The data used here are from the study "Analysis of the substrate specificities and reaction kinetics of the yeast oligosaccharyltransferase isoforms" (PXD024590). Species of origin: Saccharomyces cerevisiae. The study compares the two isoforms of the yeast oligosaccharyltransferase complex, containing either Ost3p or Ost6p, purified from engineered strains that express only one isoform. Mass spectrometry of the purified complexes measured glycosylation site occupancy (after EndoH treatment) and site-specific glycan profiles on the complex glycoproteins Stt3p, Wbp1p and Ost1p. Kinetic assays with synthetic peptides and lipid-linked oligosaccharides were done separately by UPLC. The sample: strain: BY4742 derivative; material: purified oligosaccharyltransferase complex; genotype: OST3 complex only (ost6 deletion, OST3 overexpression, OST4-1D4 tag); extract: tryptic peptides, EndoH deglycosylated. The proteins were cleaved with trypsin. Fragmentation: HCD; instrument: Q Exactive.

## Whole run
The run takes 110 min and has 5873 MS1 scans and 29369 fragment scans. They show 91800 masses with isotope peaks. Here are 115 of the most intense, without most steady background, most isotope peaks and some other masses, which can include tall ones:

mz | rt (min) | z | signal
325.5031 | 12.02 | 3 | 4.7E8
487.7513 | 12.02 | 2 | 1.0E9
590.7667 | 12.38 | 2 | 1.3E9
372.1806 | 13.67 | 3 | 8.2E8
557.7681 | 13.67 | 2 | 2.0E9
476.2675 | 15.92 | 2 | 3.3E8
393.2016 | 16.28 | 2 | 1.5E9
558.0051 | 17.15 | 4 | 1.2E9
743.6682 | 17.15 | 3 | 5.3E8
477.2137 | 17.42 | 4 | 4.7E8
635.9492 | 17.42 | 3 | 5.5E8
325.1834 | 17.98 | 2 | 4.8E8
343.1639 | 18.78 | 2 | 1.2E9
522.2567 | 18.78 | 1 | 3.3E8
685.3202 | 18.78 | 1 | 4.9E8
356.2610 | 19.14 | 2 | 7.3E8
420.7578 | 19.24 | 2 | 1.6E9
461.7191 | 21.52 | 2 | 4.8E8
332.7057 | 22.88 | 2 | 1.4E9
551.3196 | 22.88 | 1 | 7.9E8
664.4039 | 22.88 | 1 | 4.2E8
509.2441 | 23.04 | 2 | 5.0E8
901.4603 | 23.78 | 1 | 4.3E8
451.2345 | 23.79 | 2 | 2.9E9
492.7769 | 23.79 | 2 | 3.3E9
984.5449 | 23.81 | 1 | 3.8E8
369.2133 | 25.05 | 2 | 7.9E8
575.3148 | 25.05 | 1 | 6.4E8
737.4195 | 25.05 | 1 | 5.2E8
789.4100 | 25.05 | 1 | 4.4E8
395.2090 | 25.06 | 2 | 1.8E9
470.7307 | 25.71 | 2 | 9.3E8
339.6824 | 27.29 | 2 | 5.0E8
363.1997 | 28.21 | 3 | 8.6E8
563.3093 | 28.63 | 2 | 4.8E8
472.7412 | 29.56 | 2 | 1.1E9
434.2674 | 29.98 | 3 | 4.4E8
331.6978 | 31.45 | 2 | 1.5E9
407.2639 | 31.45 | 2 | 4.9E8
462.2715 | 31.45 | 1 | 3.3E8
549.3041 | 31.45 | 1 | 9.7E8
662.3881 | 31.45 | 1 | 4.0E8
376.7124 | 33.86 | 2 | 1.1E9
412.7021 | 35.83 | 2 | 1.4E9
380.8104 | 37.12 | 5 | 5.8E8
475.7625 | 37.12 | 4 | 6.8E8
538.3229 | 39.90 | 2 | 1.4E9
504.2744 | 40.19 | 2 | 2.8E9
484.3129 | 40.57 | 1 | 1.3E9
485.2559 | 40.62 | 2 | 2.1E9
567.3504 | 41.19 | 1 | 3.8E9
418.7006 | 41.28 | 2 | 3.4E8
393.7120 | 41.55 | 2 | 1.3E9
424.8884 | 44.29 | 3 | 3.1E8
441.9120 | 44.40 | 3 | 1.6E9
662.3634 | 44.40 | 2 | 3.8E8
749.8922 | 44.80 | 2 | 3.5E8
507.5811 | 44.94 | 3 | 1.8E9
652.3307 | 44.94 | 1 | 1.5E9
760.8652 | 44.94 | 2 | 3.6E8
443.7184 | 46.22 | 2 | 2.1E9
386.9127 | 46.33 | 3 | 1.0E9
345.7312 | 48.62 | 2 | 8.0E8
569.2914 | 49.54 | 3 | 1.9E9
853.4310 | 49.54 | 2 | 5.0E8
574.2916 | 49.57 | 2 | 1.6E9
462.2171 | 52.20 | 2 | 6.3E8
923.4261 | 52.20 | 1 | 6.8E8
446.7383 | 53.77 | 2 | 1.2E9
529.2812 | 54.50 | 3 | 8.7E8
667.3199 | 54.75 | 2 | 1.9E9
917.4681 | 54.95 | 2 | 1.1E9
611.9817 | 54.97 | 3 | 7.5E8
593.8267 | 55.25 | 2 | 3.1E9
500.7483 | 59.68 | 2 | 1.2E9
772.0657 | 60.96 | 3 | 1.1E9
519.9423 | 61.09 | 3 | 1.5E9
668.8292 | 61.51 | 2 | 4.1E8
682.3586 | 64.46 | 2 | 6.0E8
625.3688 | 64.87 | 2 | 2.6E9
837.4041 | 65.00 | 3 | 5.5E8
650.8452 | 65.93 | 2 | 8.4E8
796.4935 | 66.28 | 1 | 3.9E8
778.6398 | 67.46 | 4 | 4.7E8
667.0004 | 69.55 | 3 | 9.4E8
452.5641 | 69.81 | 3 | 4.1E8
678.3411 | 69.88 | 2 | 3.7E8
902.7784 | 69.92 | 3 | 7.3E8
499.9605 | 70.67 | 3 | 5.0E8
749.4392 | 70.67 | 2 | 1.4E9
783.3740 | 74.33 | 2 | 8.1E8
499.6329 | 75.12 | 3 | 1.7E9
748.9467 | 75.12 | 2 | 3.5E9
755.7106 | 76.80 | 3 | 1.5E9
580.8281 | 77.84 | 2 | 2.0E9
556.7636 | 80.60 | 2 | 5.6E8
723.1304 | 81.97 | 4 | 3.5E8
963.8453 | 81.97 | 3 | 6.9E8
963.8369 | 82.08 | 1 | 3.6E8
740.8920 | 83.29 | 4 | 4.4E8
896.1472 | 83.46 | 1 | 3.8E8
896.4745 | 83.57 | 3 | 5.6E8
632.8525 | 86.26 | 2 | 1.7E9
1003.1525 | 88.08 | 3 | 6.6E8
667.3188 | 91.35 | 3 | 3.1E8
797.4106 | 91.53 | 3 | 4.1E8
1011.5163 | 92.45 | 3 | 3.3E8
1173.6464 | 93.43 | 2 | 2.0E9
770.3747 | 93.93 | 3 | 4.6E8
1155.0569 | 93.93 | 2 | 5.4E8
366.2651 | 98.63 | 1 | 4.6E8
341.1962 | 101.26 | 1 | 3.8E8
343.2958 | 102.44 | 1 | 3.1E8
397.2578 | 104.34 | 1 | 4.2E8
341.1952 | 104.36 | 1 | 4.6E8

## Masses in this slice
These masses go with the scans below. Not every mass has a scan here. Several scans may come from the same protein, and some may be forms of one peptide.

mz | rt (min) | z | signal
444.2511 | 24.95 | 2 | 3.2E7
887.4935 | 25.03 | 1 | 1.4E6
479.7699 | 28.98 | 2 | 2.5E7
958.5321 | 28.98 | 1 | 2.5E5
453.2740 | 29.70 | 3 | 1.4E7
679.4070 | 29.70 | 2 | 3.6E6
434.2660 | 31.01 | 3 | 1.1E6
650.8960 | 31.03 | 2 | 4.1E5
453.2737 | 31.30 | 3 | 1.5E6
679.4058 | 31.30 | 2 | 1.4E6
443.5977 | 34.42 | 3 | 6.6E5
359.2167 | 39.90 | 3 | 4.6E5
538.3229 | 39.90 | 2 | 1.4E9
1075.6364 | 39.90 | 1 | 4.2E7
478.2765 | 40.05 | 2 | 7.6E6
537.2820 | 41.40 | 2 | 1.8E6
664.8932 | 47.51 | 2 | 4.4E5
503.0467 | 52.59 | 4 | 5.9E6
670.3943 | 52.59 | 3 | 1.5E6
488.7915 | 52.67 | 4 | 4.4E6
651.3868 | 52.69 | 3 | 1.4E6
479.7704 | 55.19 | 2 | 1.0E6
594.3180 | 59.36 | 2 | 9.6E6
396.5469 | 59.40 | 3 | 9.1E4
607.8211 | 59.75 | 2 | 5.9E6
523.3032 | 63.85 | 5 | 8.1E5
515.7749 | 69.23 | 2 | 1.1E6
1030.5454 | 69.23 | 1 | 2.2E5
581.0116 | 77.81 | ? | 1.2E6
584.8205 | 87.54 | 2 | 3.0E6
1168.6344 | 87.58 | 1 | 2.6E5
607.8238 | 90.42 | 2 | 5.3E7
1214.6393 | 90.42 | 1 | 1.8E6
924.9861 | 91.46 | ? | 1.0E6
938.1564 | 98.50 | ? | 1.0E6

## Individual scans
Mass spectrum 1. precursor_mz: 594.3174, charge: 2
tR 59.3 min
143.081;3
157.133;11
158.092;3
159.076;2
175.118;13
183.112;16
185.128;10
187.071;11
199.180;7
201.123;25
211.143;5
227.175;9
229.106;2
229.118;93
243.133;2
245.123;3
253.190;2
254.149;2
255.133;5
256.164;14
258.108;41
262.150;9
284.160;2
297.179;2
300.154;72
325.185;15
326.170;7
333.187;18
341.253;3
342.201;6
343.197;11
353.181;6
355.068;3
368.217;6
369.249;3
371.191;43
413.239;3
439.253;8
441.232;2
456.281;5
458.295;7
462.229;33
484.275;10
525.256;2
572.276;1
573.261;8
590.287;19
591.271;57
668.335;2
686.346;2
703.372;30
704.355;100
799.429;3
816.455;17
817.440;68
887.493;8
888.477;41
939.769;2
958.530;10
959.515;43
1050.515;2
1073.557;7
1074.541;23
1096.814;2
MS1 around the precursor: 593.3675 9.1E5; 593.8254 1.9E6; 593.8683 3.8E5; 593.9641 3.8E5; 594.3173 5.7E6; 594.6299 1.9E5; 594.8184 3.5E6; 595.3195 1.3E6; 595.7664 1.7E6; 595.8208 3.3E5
Ranking: {"LDAALLQ(deam)EASR": 0.90}
Peak identities:
143.081 → int. AA
157.133 → int. AL-CO
158.092 → y1-NH3
159.076 → int. AS
175.118 → y1
185.128 → int. AL
187.071 → int. DA
199.180 → int. LL-CO
201.123 → a2
227.175 → int. LL
229.118 → b2
243.133 → int. LQ(deam)
245.123 → y2-NH3
256.164 → int. AAL
258.108 → int. DAA
262.150 → y2
300.154 → b3
333.187 → y3
343.197 → a4
353.181 → b4-H2O
369.249 → int. AALL
371.191 → b4
456.281 → a5
462.229 → y4
484.275 → b5
573.261 → y5-H2O
591.271 → y5
686.346 → y6-H2O
704.355 → y6
799.429 → y7-H2O
817.440 → y7
888.477 → y8
959.515 → y9
1074.541 → y10

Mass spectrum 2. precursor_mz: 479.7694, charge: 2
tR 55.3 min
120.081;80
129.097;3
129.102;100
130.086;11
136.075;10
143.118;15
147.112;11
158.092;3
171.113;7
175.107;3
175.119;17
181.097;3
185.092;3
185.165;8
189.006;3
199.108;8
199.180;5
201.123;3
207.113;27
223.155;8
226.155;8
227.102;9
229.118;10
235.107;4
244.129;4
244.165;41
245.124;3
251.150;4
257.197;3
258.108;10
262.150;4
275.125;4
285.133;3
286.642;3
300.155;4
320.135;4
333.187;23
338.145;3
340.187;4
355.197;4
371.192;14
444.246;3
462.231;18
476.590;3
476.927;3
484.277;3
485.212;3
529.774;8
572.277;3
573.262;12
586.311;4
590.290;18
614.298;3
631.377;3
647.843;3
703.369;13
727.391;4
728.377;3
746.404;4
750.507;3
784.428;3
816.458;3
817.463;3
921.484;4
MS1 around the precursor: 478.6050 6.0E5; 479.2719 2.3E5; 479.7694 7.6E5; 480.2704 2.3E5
Against scan 1, this peptide measures about 229.10 Da lighter. The peaks in common include scan 1's y1, y2, y3 and y4.
Ranking: {"AALLQEASR": 0.99}
Peak identities:
158.092 → y1-NH3
175.119 → y1
245.124 → y2-NH3
262.150 → y2
286.642 → y5-H2O^2
333.187 → y3
371.192 → int. LQE
444.246 → y8^2
462.231 → y4
484.277 → int. LLQE
572.277 → y5-H2O
573.262 → y5-NH3
590.290 → y5
703.369 → y6
784.428 → b8
816.458 → y7

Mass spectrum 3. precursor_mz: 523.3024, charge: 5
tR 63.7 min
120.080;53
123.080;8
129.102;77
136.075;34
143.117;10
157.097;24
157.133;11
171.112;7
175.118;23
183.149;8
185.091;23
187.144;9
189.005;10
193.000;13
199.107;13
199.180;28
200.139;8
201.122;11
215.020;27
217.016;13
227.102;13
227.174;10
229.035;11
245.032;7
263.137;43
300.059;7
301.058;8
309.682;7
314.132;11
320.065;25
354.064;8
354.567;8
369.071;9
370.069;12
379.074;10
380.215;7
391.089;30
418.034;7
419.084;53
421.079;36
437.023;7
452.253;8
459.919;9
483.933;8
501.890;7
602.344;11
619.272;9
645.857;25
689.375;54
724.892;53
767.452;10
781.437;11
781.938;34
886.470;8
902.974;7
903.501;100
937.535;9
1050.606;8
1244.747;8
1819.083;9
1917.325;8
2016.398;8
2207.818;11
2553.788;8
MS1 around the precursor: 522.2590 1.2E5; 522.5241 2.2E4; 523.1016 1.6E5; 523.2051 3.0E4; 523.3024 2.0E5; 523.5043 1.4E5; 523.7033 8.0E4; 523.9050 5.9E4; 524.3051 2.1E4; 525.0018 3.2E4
Ranking: {"SPEPIKATLILASSTAKPKENLFR isolated at M+1": 0.90}
Peak identities:
120.080 → F immonium
157.097 → a2
175.118 → y1
185.091 → b2
314.132 → b3
452.253 → y7^2
459.919 → y12^3
602.344 → y10^2
645.857 → y11^2
689.375 → y12^2
724.892 → y13^2
781.437 → y14^2
781.938 → b16-H2O^2
886.470 → y7-NH3
903.501 → y7
937.535 → b9
1050.606 → b10

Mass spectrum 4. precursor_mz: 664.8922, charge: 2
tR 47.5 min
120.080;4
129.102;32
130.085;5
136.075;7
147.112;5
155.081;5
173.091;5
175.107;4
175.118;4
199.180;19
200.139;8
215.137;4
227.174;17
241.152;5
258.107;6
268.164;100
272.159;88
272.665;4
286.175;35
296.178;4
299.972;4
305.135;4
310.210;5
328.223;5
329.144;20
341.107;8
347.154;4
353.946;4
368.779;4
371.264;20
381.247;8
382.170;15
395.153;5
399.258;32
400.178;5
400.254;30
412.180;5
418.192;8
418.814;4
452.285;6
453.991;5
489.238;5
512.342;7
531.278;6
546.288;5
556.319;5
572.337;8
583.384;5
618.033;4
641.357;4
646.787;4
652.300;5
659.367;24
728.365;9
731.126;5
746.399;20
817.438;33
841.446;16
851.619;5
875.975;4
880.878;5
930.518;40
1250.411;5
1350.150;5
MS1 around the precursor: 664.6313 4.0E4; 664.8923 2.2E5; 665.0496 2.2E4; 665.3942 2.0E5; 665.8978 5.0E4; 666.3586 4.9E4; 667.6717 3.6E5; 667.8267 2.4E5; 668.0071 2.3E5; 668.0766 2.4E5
Ranking: {"ATLILASSTAK(fo)PK": 0.35, "ATLILASSTAKPK(fo)": 0.10}
Peak identities, assuming the first:
129.102 → y1-H2O
130.085 → y1-NH3
147.112 → y1
155.081 → b2-H2O
173.091 → b2
199.180 → int. LI-CO
215.137 → int. TL
227.174 → int. LI
268.164 → b3-H2O
272.159 → int. LAS
286.175 → b3
310.210 → int. TLI-H2O
328.223 → int. TLI
347.154 → int. ASST
371.264 → a4
381.247 → b4-H2O
399.258 → b4
400.254 → y3
512.342 → b5
572.337 → y5
583.384 → b6
641.357 → y6-H2O
659.367 → y6
746.399 → y7
817.438 → y8
930.518 → y9

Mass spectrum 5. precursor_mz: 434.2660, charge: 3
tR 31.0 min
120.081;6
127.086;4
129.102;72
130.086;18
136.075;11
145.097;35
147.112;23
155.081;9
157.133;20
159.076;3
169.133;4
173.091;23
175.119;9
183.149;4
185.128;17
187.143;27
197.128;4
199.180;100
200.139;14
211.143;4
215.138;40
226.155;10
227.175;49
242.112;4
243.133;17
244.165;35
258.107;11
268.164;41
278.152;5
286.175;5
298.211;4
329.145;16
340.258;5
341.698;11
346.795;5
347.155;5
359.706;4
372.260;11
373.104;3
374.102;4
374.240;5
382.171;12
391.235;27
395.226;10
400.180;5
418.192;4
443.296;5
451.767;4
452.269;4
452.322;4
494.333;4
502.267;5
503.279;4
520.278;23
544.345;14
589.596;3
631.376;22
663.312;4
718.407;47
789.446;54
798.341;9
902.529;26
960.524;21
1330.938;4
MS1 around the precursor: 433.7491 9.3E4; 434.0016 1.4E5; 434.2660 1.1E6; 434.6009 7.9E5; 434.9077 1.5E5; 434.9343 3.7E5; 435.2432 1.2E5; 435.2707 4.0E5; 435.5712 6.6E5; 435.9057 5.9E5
Ranking: {"ATLILASSTAKPK": 0.99}
Peak identities:
129.102 → y1-H2O
130.086 → y1-NH3
145.097 → a2
147.112 → y1
155.081 → b2-H2O
173.091 → b2
226.155 → y2-H2O
244.165 → y2
268.164 → b3-H2O
286.175 → b3
298.211 → int. ILA
340.258 → int. LIL
347.155 → int. ASST
359.706 → y7^2
372.260 → y3
395.226 → y8^2
443.296 → y4
451.767 → y9^2
452.269 → y9^2+i
494.333 → b5-H2O
544.345 → y5
631.376 → y6
718.407 → y7
789.446 → y8
902.529 → y9

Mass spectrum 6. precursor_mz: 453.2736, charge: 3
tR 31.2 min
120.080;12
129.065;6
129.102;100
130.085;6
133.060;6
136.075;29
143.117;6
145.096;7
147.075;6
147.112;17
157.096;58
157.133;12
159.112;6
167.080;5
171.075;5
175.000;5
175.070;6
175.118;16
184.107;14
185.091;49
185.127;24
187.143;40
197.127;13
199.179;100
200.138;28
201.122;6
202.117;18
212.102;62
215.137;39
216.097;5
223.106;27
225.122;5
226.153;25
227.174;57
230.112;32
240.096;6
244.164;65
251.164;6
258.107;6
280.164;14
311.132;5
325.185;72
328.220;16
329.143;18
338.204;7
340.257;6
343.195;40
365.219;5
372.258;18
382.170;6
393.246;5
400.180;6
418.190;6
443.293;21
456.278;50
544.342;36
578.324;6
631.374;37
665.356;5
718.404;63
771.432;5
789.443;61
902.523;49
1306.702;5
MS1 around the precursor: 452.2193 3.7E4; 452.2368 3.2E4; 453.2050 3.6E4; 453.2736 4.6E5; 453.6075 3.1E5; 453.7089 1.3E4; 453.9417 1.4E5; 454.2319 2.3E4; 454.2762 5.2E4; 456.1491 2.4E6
Relative to scan 5, this peptide measures about 57.02 Da heavier. Recurring here: that scan's y2, y3, y4, y5, y6, y7, y8 and y9. Moved by the same mass: scan 5's b2 to 230.112, b3 to 343.195.
Ranking: {"(cam)-ATLILASSTAKPK": 0.90}
Peak identities:
129.065 → b1
129.102 → y1-H2O
130.085 → y1-NH3
147.075 → int. SS-CO
147.112 → y1
157.133 → int. LA-CO
175.070 → int. SS
185.127 → int. LA
187.143 → int. TL-CO
197.127 → int. TL-H2O
199.179 → int. LI-CO
200.138 → int. AK
202.117 → a2
212.102 → b2-H2O
215.137 → int. TL
226.153 → y2-H2O
227.174 → int. LI
230.112 → b2
244.164 → y2
325.185 → b3-H2O
328.220 → int. TLI
340.257 → int. LIL
343.195 → b3
372.258 → y3
443.293 → y4
456.278 → b4
544.342 → y5
631.374 → y6
718.404 → y7
771.432 → y8-H2O
789.443 → y8
902.523 → y9

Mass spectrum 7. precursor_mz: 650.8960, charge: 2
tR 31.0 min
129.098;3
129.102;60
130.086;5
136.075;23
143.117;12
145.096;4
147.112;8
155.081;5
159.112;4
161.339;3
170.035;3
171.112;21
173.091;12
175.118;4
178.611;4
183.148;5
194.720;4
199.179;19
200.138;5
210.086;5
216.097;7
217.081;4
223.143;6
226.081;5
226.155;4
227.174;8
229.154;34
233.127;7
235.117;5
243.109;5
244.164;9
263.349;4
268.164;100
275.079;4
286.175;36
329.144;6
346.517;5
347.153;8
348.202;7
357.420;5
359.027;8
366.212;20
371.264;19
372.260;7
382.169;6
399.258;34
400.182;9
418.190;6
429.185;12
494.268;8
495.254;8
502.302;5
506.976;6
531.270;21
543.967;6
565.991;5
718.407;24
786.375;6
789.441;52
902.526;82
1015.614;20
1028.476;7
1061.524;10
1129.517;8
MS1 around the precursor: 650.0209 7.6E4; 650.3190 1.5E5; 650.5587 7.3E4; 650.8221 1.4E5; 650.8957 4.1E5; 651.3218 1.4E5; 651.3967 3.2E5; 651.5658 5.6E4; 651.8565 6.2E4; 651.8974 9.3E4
The same neutral mass as scan 5, in a different charge state and at about the same time. Shared peaks include scan 5's b2, b3, y1, y2, y3, y7, y8 and y9.
Ranking: {"ATLILASSTAKPK": 0.99}
Peak identities:
129.102 → y1-H2O
130.086 → y1-NH3
145.096 → a2
147.112 → y1
155.081 → b2-H2O
173.091 → b2
199.179 → int. LI-CO
200.138 → int. AK
226.155 → y2-H2O
227.174 → int. LI
244.164 → y2
268.164 → b3-H2O
286.175 → b3
347.153 → int. ASST
371.264 → a4
372.260 → y3
399.258 → b4
718.407 → y7
789.441 → y8
902.526 → y9
1015.614 → y10

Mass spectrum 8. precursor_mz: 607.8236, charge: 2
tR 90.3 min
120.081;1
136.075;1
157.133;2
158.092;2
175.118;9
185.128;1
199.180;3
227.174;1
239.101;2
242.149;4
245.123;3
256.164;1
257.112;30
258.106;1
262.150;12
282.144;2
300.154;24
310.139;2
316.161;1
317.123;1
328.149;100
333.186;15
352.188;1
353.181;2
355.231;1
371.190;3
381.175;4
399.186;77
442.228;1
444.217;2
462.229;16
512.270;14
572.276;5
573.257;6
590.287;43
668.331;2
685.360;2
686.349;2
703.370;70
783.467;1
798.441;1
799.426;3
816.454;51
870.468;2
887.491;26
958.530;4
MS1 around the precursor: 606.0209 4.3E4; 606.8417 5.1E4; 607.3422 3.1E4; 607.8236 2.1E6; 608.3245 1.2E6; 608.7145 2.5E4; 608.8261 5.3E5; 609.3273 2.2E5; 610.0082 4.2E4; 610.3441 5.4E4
Compared with scan 1, the neutral mass is about 27.01 Da heavier. The peaks in common include that scan's y1, y2, y3 and y4.
Ranking: {"(fo)-LDAALLQEASR": 0.90}
Peak identities:
157.133 → int. AL-CO
158.092 → y1-NH3
175.118 → y1
185.128 → int. AL
199.180 → int. LL-CO
227.174 → int. LL
239.101 → b2-H2O
242.149 → int. LQ
245.123 → y2-NH3
256.164 → int. AAL
257.112 → b2
258.106 → int. QE
262.150 → y2
300.154 → a3
310.139 → b3-H2O
316.161 → y3-NH3
328.149 → b3
333.186 → y3
352.188 → y6^2
355.231 → int. LLQ
371.190 → a4
381.175 → b4-H2O
399.186 → b4
442.228 → int. LQEA
444.217 → y4-H2O
462.229 → y4
512.270 → b5
572.276 → y5-H2O
573.257 → y5-NH3
590.287 → y5
685.360 → y6-H2O
686.349 → y6-NH3
703.370 → y6
798.441 → y7-H2O
799.426 → y7-NH3
816.454 → y7
870.468 → y8-NH3
887.491 → y8
958.530 → y9

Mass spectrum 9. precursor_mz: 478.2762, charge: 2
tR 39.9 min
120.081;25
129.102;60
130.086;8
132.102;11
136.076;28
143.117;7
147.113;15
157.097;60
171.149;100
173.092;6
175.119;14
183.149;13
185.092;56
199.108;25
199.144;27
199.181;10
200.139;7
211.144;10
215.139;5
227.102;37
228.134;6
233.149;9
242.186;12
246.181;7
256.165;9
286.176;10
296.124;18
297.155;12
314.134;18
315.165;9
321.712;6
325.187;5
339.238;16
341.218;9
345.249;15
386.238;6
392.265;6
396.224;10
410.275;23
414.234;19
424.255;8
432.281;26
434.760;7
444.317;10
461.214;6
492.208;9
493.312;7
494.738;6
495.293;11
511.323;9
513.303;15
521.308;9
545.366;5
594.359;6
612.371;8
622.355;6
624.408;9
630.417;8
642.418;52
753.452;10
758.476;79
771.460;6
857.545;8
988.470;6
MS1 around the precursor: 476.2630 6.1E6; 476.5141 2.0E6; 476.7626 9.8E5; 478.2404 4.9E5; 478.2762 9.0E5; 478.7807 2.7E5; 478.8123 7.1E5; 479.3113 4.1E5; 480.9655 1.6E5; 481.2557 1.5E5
Ranking: {"SPEPIKATL": 0.99}
Peak identities:
132.102 → y1
157.097 → a2
185.092 → b2
215.139 → y2-H2O
233.149 → y2
286.176 → y3-H2O
296.124 → b3-H2O
314.134 → b3
321.712 → y6^2
339.238 → int. PIK
386.238 → y7^2
410.275 → int. PIKA
432.281 → y4
434.760 → y8^2
511.323 → int. PIKAT
545.366 → y5
624.408 → y6-H2O
642.418 → y6
753.452 → y7-H2O
771.460 → y7

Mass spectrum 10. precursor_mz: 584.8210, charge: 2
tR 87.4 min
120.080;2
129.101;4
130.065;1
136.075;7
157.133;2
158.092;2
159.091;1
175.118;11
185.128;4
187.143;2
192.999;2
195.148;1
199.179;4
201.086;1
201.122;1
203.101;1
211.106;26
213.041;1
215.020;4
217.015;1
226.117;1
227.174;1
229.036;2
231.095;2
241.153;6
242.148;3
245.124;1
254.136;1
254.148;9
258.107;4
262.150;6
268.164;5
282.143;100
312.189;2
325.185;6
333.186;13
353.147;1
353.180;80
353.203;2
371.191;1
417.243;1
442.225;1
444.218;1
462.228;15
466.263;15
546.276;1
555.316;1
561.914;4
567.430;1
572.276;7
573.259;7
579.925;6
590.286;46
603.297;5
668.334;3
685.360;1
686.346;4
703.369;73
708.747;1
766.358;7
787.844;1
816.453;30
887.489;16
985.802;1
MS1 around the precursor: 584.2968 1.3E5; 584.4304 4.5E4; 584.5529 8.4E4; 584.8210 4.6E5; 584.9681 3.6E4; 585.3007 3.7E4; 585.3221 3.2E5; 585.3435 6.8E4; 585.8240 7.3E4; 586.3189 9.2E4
Against scan 1, the neutral mass is about 18.99 Da lighter. The peaks in common include scan 1's y1, y2, y3 and y4.
Ranking: {"LD(-h2o)AALLQEASR": 0.85}
Peak identities:
157.133 → int. AL-CO
158.092 → y1-NH3
175.118 → y1
185.128 → int. AL
199.179 → int. LL-CO
201.086 → int. EA
211.106 → b2
227.174 → int. LL
242.148 → int. LQ
245.124 → y2-NH3
254.148 → a3
258.107 → int. QE
262.150 → y2
282.143 → b3
325.185 → a4
333.186 → y3
353.180 → b4
371.191 → int. LQE
442.225 → int. LQEA
444.218 → y4-H2O
462.228 → y4
466.263 → b5
572.276 → y5-H2O
573.259 → y5-NH3
590.286 → y5
685.360 → y6-H2O
686.346 → y6-NH3
703.369 → y6
816.453 → y7
887.489 → y8

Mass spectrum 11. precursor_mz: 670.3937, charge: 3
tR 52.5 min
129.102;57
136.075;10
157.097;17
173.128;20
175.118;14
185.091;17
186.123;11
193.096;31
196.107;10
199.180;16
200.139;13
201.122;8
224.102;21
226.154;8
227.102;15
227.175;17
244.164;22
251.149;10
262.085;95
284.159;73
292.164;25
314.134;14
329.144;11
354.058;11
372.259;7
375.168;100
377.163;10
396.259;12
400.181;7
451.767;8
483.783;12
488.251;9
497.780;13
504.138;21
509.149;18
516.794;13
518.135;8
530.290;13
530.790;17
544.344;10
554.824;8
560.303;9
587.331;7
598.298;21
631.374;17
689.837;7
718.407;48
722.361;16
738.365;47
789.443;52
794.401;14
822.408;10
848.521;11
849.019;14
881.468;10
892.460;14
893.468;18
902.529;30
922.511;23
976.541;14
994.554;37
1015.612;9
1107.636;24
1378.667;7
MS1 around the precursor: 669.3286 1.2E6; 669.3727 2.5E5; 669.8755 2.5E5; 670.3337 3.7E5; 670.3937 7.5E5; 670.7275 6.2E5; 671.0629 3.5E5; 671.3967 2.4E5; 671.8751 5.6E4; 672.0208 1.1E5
Relative to scan 6, the neutral mass is about 651.36 Da heavier. Shared peaks include that scan's y2, y3, y5, y6, y7, y8 and y9. Shifted by that mass: scan 6's b2 to 881.468 (b8 here), b3 to 994.554 (b9 here), b4 to 1107.636 (b10 here).
Ranking: {"SPEPIK(cam)ATLILASSTAKPK": 0.70}
Peak identities:
129.102 → y1-H2O
157.097 → a2
185.091 → b2
226.154 → y2-H2O
244.164 → y2
314.134 → b3
372.259 → y3
396.259 → int. PIK(cam)
451.767 → y9^2
497.780 → b9^2
544.344 → y5
631.374 → y6
718.407 → y7
789.443 → y8
848.521 → y16^2
849.019 → y16^2+i
881.468 → b8
902.529 → y9
976.541 → b9-H2O
994.554 → b9
1015.612 → y10
1107.636 → b10

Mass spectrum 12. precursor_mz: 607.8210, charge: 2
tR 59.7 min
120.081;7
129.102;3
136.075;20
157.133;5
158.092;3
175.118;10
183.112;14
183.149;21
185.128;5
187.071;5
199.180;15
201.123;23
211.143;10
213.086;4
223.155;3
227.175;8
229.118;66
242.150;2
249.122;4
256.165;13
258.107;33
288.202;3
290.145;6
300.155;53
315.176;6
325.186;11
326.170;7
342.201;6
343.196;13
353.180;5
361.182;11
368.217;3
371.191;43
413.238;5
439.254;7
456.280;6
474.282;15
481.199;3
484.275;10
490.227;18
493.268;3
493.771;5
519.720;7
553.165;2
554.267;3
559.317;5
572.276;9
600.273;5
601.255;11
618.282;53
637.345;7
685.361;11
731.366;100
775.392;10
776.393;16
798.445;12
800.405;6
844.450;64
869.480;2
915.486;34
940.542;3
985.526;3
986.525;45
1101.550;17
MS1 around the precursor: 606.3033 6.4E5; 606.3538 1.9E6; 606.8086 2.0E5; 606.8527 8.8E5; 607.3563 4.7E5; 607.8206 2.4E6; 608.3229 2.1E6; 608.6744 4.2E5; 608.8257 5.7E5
Relative to scan 1, the neutral mass is about 27.01 Da heavier. Shared peaks include scan 1's b2, b3, b4, b5 and y1. Shifted by that mass: that scan's y5 to 618.282, y6 to 731.366, y7 to 844.450, y8 to 915.486, y9 to 986.525.
Ranking: {"LDAALLQEAS(fo)R": 0.90}
Peak identities:
157.133 → int. AL-CO
158.092 → y1-NH3
175.118 → y1
185.128 → int. AL
187.071 → int. DA
199.180 → int. LL-CO
201.123 → a2
227.175 → int. LL
229.118 → b2
242.150 → int. LQ
256.165 → int. AAL
258.107 → int. QE
290.145 → y2
300.155 → b3
343.196 → a4
353.180 → b4-H2O
361.182 → y3
371.191 → b4
456.280 → a5
484.275 → b5
490.227 → y4
493.771 → y9^2
600.273 → y5-H2O
601.255 → y5-NH3
618.282 → y5
731.366 → y6
844.450 → y7
915.486 → y8
986.525 → y9
1101.550 → y10

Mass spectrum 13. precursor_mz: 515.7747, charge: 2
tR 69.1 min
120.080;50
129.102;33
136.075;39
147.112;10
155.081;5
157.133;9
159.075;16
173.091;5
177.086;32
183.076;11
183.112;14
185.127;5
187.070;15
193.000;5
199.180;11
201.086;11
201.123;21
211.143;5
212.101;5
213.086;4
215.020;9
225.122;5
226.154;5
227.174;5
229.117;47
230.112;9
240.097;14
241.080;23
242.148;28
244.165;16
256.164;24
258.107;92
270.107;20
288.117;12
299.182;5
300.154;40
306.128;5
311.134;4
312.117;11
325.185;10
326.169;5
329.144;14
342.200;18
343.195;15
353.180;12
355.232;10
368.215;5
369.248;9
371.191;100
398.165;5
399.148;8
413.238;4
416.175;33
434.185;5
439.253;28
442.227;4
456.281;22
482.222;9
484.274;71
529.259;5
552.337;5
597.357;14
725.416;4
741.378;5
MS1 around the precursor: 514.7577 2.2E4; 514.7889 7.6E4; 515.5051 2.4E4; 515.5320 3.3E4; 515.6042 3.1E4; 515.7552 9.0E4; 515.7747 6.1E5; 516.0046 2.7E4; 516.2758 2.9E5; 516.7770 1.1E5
Relative to scan 1, the neutral mass is about 157.09 Da lighter. Shared peaks include that scan's b2, b3, b4 and b5. Moved by the same mass: that scan's y5 to 434.185 (y4 here).
Ranking: {"LDAALLQEAS": 0.99}
Peak identities:
159.075 → y2-H2O
177.086 → y2
201.123 → a2
229.117 → b2
256.164 → int. AAL
258.107 → int. DAA
288.117 → y3-H2O
300.154 → b3
306.128 → y3
311.134 → int. QEA-H2O
329.144 → int. QEA
343.195 → a4
353.180 → b4-H2O
355.232 → int. LLQ
369.248 → int. AALL
371.191 → b4
416.175 → y4-H2O
434.185 → y4
442.227 → int. LQEA
456.281 → a5
484.274 → b5
529.259 → y5-H2O
597.357 → b6
725.416 → b7

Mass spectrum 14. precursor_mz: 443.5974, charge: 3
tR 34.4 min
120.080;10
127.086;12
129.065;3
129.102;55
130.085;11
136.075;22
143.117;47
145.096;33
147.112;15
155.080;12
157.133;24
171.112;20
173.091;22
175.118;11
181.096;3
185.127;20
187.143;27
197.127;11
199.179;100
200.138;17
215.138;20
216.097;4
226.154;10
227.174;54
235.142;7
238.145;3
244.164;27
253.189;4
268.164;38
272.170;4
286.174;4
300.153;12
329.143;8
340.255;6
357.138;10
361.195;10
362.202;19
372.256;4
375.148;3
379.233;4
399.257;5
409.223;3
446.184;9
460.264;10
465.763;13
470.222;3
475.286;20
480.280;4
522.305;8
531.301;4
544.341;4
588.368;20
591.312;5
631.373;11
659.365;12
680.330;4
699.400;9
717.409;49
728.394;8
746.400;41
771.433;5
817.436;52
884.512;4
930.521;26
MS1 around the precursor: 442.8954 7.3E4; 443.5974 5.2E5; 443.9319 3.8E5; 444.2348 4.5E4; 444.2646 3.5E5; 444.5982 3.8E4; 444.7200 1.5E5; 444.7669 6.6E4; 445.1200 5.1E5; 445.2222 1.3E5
Ranking: {"ATLILASS(fo)TAKPK": 0.45, "ATLILAS(fo)STAKPK": 0.40}
Peak identities, assuming the first:
129.102 → y1-H2O
130.085 → y1-NH3
145.096 → a2
147.112 → y1
155.080 → b2-H2O
173.091 → b2
226.154 → y2-H2O
244.164 → y2
268.164 → b3-H2O
286.174 → b3
340.255 → int. LIL
372.256 → y3
375.148 → int. ASS(fo)T
399.257 → b4
409.223 → y8^2
465.763 → y9^2
522.305 → y10^2
544.341 → y5
659.365 → y6
728.394 → y7-H2O
746.400 → y7
817.436 → y8
930.521 → y9

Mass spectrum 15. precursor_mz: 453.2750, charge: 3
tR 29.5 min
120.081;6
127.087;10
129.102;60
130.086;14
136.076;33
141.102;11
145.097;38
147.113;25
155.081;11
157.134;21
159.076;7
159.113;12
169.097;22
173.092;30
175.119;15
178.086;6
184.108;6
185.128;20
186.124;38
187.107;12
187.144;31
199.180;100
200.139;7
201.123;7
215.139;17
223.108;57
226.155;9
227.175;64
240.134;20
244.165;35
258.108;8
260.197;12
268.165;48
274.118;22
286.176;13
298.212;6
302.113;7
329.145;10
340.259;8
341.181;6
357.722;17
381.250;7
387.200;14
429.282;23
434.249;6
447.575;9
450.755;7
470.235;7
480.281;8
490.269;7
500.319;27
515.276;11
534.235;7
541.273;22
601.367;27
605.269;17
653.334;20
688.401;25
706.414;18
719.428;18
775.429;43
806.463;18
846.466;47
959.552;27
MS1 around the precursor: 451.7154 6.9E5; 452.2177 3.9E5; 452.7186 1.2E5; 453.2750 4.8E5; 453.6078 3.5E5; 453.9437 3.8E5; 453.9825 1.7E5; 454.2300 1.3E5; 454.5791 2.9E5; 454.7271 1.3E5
Relative to scan 7, the neutral mass is about 57.03 Da heavier. The peaks in common include scan 7's b2, b3, y1 and y2. Shifted by that mass: scan 7's y3 to 429.282, y7 to 775.429, y8 to 846.466, y9 to 959.552.
Ranking: {"ATLILASSTAK(cam)PK": 0.90}
Peak identities:
129.102 → y1-H2O
130.086 → y1-NH3
145.097 → a2
147.113 → y1
155.081 → b2-H2O
173.092 → b2
226.155 → y2-H2O
244.165 → y2
268.165 → b3-H2O
286.176 → b3
298.212 → int. ILA
340.259 → int. LIL
381.250 → b4-H2O
429.282 → y3
480.281 → y9^2
500.319 → y4
601.367 → y5
688.401 → y6
775.429 → y7
846.466 → y8
959.552 → y9

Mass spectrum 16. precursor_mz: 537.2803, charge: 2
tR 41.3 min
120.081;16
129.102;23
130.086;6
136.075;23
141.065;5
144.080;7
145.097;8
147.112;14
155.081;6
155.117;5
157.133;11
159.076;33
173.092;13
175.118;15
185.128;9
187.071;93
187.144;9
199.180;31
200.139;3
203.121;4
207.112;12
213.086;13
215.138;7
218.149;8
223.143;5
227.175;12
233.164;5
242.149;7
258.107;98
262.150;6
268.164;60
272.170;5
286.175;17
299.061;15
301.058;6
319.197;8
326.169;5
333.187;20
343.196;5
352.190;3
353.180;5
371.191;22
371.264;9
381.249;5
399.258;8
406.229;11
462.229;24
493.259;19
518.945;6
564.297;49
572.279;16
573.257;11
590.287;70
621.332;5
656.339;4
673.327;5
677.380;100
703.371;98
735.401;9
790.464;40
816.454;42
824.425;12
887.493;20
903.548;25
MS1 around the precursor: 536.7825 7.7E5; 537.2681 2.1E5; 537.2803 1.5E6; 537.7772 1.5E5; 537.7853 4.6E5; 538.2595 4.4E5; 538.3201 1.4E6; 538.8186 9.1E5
Relative to scan 2, this peptide measures about 115.02 Da heavier. The peaks in common include that scan's y1, y2, y3, y4, y5, y6 and y7.
Ranking: {"DAALLQEASR": 0.90}
Peak identities:
157.133 → int. AL-CO
159.076 → a2
175.118 → y1
185.128 → int. AL
187.071 → b2
199.180 → int. LL-CO
227.175 → int. LL
242.149 → int. LQ
258.107 → b3
262.150 → y2
333.187 → y3
343.196 → a4
352.190 → y6^2
353.180 → b4-H2O
371.191 → b4
462.229 → y4
572.279 → y5-H2O
573.257 → y5-NH3
590.287 → y5
703.371 → y6
816.454 → y7
887.493 → y8

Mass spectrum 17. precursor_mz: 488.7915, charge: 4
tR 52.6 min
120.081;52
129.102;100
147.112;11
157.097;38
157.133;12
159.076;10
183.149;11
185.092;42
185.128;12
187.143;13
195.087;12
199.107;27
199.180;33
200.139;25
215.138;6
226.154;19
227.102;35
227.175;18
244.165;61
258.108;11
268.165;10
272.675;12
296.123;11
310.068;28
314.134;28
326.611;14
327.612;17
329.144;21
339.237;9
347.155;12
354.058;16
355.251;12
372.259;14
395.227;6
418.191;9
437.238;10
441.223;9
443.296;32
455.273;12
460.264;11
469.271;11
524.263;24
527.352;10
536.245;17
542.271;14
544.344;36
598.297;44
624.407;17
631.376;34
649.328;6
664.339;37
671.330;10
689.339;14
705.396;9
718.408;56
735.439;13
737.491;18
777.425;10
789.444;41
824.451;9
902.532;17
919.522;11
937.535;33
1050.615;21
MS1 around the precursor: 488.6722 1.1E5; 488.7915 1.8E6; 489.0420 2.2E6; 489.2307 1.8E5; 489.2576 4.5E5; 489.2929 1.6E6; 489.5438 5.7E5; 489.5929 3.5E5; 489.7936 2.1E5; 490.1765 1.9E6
Relative to scan 6, the neutral mass is about 594.34 Da heavier. The peaks in common include that scan's y2, y3, y4, y5, y6, y7, y8 and y9. Shifted by that mass: scan 6's b2 to 824.451 (b8 here), b3 to 937.535 (b9 here), b4 to 1050.615 (b10 here).
Ranking: {"SPEPIKATLILASSTAKPK": 0.99}
Peak identities:
129.102 → y1-H2O
147.112 → y1
157.097 → a2
157.133 → int. LA-CO
159.076 → int. AS
185.092 → b2
185.128 → int. LA
187.143 → int. TL-CO
199.107 → int. PE-CO
199.180 → int. LI-CO
200.139 → int. KA
215.138 → int. TL
226.154 → y2-H2O
227.102 → int. PE
227.175 → int. LI
244.165 → y2
272.675 → y5^2
296.123 → b3-H2O
314.134 → b3
339.237 → int. PIK
347.155 → int. ASST
372.259 → y3
395.227 → y8^2
437.238 → int. PEPI
443.296 → y4
460.264 → b9-H2O^2
469.271 → b9^2
544.344 → y5
624.407 → int. PIKATL
631.376 → y6
705.396 → b7-H2O
718.408 → y7
789.444 → y8
824.451 → b8
902.532 → y9
919.522 → b9-H2O
937.535 → b9
1050.615 → b10

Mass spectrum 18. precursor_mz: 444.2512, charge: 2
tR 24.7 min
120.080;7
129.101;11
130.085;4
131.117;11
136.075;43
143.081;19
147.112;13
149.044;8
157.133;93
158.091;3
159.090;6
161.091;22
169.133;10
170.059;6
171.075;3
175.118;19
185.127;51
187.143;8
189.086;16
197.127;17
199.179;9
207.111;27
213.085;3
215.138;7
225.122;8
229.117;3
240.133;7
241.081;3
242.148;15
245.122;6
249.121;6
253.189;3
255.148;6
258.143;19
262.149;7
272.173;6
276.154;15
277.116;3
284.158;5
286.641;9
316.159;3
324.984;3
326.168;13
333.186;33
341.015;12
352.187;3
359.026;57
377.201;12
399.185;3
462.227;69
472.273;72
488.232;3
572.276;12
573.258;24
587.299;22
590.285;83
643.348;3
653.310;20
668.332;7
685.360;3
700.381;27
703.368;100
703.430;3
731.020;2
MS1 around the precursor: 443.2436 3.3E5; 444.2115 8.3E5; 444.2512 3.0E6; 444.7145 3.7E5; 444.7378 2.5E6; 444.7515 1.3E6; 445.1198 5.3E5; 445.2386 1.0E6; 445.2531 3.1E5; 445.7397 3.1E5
Against scan 2, the neutral mass is about 71.04 Da lighter. Shared peaks include that scan's y1, y2, y3, y4, y5 and y6.
Ranking: {"ALLQEASR": 0.99}
Peak identities:
157.133 → a2
158.091 → y1-NH3
175.118 → y1
185.127 → b2
242.148 → int. LQ
245.122 → y2-NH3
262.149 → y2
286.641 → y5-H2O^2
316.159 → y3-NH3
333.186 → y3
352.187 → y6^2
462.227 → y4
572.276 → y5-H2O
573.258 → y5-NH3
590.285 → y5
685.360 → y6-H2O
703.368 → y6

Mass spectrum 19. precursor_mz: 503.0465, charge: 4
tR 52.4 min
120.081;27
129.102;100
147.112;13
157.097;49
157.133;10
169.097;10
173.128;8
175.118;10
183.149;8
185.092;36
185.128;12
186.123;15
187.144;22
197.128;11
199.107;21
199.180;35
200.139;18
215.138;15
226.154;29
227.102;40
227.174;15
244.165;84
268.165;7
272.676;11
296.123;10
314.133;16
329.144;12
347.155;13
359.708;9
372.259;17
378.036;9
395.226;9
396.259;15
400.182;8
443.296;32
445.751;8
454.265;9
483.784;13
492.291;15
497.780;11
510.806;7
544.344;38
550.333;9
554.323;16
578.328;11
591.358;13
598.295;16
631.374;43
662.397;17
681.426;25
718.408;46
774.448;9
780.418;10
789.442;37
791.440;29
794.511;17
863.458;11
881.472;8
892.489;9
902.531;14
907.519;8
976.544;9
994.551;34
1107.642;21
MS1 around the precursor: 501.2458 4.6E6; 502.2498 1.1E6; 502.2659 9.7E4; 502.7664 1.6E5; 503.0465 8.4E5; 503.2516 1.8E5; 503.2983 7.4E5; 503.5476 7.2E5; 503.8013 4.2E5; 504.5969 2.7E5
Compared with scan 17, the neutral mass is about 57.02 Da heavier. The peaks in common include that scan's y4, y5, y5^2, y6, y7, y8, y8^2 and y9. Shifted by that mass, divided by the ion's charge: that scan's b8 to 881.472, b9 to 994.551, b9^2 to 497.780, b10 to 1107.642.
Ranking: {"SPEPIK(cam)ATLILASSTAKPK": 0.70}
Peak identities:
129.102 → y1-H2O
147.112 → y1
157.097 → a2
157.133 → int. LA-CO
185.092 → b2
185.128 → int. LA
187.144 → int. TL-CO
197.128 → int. TL-H2O
199.107 → int. PE-CO
199.180 → int. LI-CO
200.139 → int. AK
215.138 → int. TL
226.154 → y2-H2O
227.102 → int. PE
227.174 → int. LI
244.165 → y2
272.676 → y5^2
296.123 → b3-H2O
314.133 → b3
347.155 → int. ASST
359.708 → y7^2
372.259 → y3
395.226 → y8^2
396.259 → int. PIK(cam)
443.296 → y4
497.780 → b9^2
544.344 → y5
554.323 → b10^2
631.374 → y6
681.426 → int. PIK(cam)ATL
718.408 → y7
780.418 → b7
789.442 → y8
863.458 → b8-H2O
881.472 → b8
902.531 → y9
976.544 → b9-H2O
994.551 → b9
1107.642 → b10

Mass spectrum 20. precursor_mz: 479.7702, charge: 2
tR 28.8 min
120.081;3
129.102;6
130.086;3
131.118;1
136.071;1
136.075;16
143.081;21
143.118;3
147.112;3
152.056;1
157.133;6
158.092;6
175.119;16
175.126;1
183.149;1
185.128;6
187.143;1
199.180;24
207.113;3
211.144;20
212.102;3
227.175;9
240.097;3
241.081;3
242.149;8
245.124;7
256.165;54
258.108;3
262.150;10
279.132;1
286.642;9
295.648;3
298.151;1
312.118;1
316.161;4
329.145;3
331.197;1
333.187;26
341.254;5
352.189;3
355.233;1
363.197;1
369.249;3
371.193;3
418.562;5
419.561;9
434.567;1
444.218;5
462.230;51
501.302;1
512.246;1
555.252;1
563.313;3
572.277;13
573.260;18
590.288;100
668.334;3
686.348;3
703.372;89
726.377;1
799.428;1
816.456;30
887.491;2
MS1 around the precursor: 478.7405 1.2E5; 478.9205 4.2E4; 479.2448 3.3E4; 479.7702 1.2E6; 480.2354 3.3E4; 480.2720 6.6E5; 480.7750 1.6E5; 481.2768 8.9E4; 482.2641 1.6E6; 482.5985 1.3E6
The same precursor as scan 2, but 27 min earlier. Shared peaks include scan 2's y1, y2, y3, y4, y5, y6 and y7.
Ranking: {"AALLQEASR": 0.99}
Peak identities:
143.081 → b2
157.133 → int. AL-CO
158.092 → y1-NH3
175.119 → y1
185.128 → int. AL
199.180 → int. LL-CO
227.175 → int. LL
240.097 → int. QE-H2O
242.149 → int. LQ
245.124 → y2-NH3
256.165 → b3
258.108 → int. QE
262.150 → y2
286.642 → y5-H2O^2
295.648 → y5^2
316.161 → y3-NH3
329.145 → int. QEA
333.187 → y3
341.254 → a4
352.189 → y6^2
355.233 → int. LLQ
369.249 → b4
371.193 → int. LQE
444.218 → y4-H2O
462.230 → y4
572.277 → y5-H2O
573.260 → y5-NH3
590.288 → y5
686.348 → y6-NH3
703.372 → y6
799.428 → y7-NH3
816.456 → y7
887.491 → y8

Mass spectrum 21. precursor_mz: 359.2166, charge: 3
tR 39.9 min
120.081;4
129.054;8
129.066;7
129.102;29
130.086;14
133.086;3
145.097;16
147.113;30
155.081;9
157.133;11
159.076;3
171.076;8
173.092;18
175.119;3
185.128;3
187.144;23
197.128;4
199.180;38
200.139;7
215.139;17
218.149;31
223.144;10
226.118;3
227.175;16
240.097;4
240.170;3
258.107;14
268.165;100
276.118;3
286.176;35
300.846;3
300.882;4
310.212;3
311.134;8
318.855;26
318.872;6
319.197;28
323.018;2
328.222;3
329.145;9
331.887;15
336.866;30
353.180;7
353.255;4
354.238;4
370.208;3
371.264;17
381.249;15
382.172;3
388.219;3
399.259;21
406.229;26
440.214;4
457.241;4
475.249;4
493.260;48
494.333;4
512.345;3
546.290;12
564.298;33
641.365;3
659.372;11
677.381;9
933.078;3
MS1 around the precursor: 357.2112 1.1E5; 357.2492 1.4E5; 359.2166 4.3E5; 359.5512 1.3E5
Relative to scan 5, the neutral mass is about 225.15 Da lighter. Shared peaks include scan 5's b2, b3 and y1. Moved by the same mass: scan 5's y4 to 218.149 (y2 here), y5 to 319.197 (y3 here), y6 to 406.229 (y4 here), y7 to 493.260 (y5 here), y8 to 564.298 (y6 here).
Ranking: {"ATLILASSTAK": 0.99}
Peak identities:
129.102 → y1-H2O
130.086 → y1-NH3
145.097 → a2
147.113 → y1
155.081 → b2-H2O
157.133 → int. LA-CO
159.076 → int. AS
173.092 → b2
185.128 → int. LA
187.144 → int. TL-CO
197.128 → int. TL-H2O
199.180 → int. LI-CO
200.139 → y2-H2O
215.139 → int. TL
218.149 → y2
227.175 → int. LI
258.107 → int. SST-H2O
268.165 → b3-H2O
276.118 → int. SST
286.176 → b3
310.212 → int. TLI-H2O
319.197 → y3
328.222 → int. TLI
371.264 → a4
381.249 → b4-H2O
388.219 → y4-H2O
399.259 → b4
406.229 → y4
475.249 → y5-H2O
493.260 → y5
494.333 → b5-H2O
512.345 → b5
546.290 → y6-H2O
564.298 → y6
659.372 → y7-H2O
677.381 → y7

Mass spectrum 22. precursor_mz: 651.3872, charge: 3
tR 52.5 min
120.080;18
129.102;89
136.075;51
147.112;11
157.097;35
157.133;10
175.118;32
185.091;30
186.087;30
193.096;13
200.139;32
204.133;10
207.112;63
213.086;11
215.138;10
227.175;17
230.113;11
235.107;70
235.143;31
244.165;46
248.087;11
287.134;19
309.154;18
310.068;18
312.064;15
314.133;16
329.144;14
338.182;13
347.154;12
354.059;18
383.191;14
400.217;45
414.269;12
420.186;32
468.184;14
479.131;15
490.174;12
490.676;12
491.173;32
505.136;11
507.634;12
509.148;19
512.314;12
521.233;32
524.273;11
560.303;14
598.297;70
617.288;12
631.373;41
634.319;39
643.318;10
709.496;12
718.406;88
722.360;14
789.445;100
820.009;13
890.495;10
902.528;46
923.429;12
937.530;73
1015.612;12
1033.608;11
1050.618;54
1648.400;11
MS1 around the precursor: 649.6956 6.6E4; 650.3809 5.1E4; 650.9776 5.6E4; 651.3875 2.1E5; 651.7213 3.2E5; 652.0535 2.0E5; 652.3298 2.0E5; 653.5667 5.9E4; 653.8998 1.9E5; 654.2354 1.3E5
Same neutral mass as scan 17, at another charge and at about the same time. The peaks in common include that scan's b9, b10, y1, y2, y6, y7, y8 and y9.
Ranking: {"SPEPIKATLILASSTAKPK": 0.99}
Peak identities:
129.102 → y1-H2O
147.112 → y1
157.097 → a2
185.091 → b2
244.165 → y2
314.133 → b3
347.154 → int. ASST
414.269 → int. IKAT
524.273 → b5
631.373 → y6
718.406 → y7
789.445 → y8
820.009 → y16^2
902.528 → y9
937.530 → b9
1015.612 → y10
1050.618 → b10

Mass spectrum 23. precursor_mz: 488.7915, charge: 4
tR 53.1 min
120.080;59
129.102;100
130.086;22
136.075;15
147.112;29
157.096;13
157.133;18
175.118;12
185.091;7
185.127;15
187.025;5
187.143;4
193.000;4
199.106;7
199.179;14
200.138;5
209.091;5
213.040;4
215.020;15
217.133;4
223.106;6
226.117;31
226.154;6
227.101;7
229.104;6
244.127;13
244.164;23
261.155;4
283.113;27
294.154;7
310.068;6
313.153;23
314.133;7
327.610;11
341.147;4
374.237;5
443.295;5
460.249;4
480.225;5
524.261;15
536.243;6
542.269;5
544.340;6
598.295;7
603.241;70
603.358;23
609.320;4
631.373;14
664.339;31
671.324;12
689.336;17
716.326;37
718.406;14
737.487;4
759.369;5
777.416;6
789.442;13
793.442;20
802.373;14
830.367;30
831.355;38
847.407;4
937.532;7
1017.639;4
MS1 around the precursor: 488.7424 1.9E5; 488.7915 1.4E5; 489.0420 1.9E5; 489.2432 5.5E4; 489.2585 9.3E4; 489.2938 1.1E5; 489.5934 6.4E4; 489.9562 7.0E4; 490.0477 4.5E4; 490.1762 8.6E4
Same precursor as scan 17. The peaks in common include that scan's b9, y1, y2, y4, y5, y6, y7 and y8.
Ranking: {"SPEPIKATLILASSTAKPK": 0.99}
Peak identities:
129.102 → y1-H2O
130.086 → y1-NH3
147.112 → y1
157.096 → a2
185.091 → b2
226.154 → y2-H2O
244.164 → y2
314.133 → b3
443.295 → y4
544.340 → y5
631.373 → y6
718.406 → y7
789.442 → y8
937.532 → b9

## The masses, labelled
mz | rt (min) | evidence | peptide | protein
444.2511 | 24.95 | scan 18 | ALLQEASR | SWP1
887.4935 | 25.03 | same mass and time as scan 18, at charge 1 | ALLQEASR | SWP1
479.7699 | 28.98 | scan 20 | AALLQEASR | SWP1
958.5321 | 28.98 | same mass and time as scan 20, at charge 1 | AALLQEASR | SWP1
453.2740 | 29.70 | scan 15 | ATLILASSTAK(cam)PK | SWP1
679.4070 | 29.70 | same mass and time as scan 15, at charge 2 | ATLILASSTAK(cam)PK | SWP1
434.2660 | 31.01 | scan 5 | ATLILASSTAKPK | SWP1
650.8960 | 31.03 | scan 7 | ATLILASSTAKPK | SWP1
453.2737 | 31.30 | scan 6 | (cam)-ATLILASSTAKPK | SWP1
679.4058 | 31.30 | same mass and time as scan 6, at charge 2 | (cam)-ATLILASSTAKPK | SWP1
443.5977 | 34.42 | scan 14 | ATLILASS(fo)TAKPK (site uncertain) | SWP1
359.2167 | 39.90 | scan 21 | ATLILASSTAK | SWP1
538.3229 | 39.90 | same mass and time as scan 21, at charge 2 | ATLILASSTAK | SWP1
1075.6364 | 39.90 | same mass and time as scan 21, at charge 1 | ATLILASSTAK | SWP1
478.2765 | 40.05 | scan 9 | SPEPIKATL | SWP1
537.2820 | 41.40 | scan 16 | DAALLQEASR | SWP1
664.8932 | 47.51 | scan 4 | ATLILASSTAK(fo)PK (only a guess) | SWP1, if the peptide is right
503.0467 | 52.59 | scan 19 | SPEPIK(cam)ATLILASSTAKPK (uncertain) | SWP1, if the peptide is right
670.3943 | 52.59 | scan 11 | SPEPIK(cam)ATLILASSTAKPK (uncertain) | SWP1, if the peptide is right
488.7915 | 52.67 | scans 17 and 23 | SPEPIKATLILASSTAKPK | SWP1
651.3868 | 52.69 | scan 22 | SPEPIKATLILASSTAKPK | SWP1
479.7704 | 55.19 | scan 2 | AALLQEASR | SWP1
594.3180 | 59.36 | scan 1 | LDAALLQ(deam)EASR | SWP1
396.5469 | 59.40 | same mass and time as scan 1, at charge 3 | LDAALLQ(deam)EASR | SWP1
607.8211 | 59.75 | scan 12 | LDAALLQEAS(fo)R | SWP1
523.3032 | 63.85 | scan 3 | SPEPIKATLILASSTAKPKENLFR isolated at M+1 | SWP1
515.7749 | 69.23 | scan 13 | LDAALLQEAS | SWP1
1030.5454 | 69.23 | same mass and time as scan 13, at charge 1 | LDAALLQEAS | SWP1
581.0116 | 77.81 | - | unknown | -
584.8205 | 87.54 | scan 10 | LD(-h2o)AALLQEASR | SWP1
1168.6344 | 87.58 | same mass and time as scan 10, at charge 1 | LD(-h2o)AALLQEASR | SWP1
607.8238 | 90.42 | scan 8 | (fo)-LDAALLQEASR | SWP1
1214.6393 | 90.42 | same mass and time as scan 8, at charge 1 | (fo)-LDAALLQEASR | SWP1
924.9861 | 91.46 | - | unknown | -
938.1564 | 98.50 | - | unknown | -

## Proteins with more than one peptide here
- Scans 1, 2, 3, 5, 6, 7, 8, 9, 10, 12, 13, 14, 15, 16, 17, 18, 20, 21, 22 and 23: 10 peptides of Dolichyl-diphosphooligosaccharide--protein glycosyltransferase subunit SWP1 (SWP1, Q02795). These scans cover residues 118-152 of its 286 residues. Scans 4, 11 and 19 may belong here too.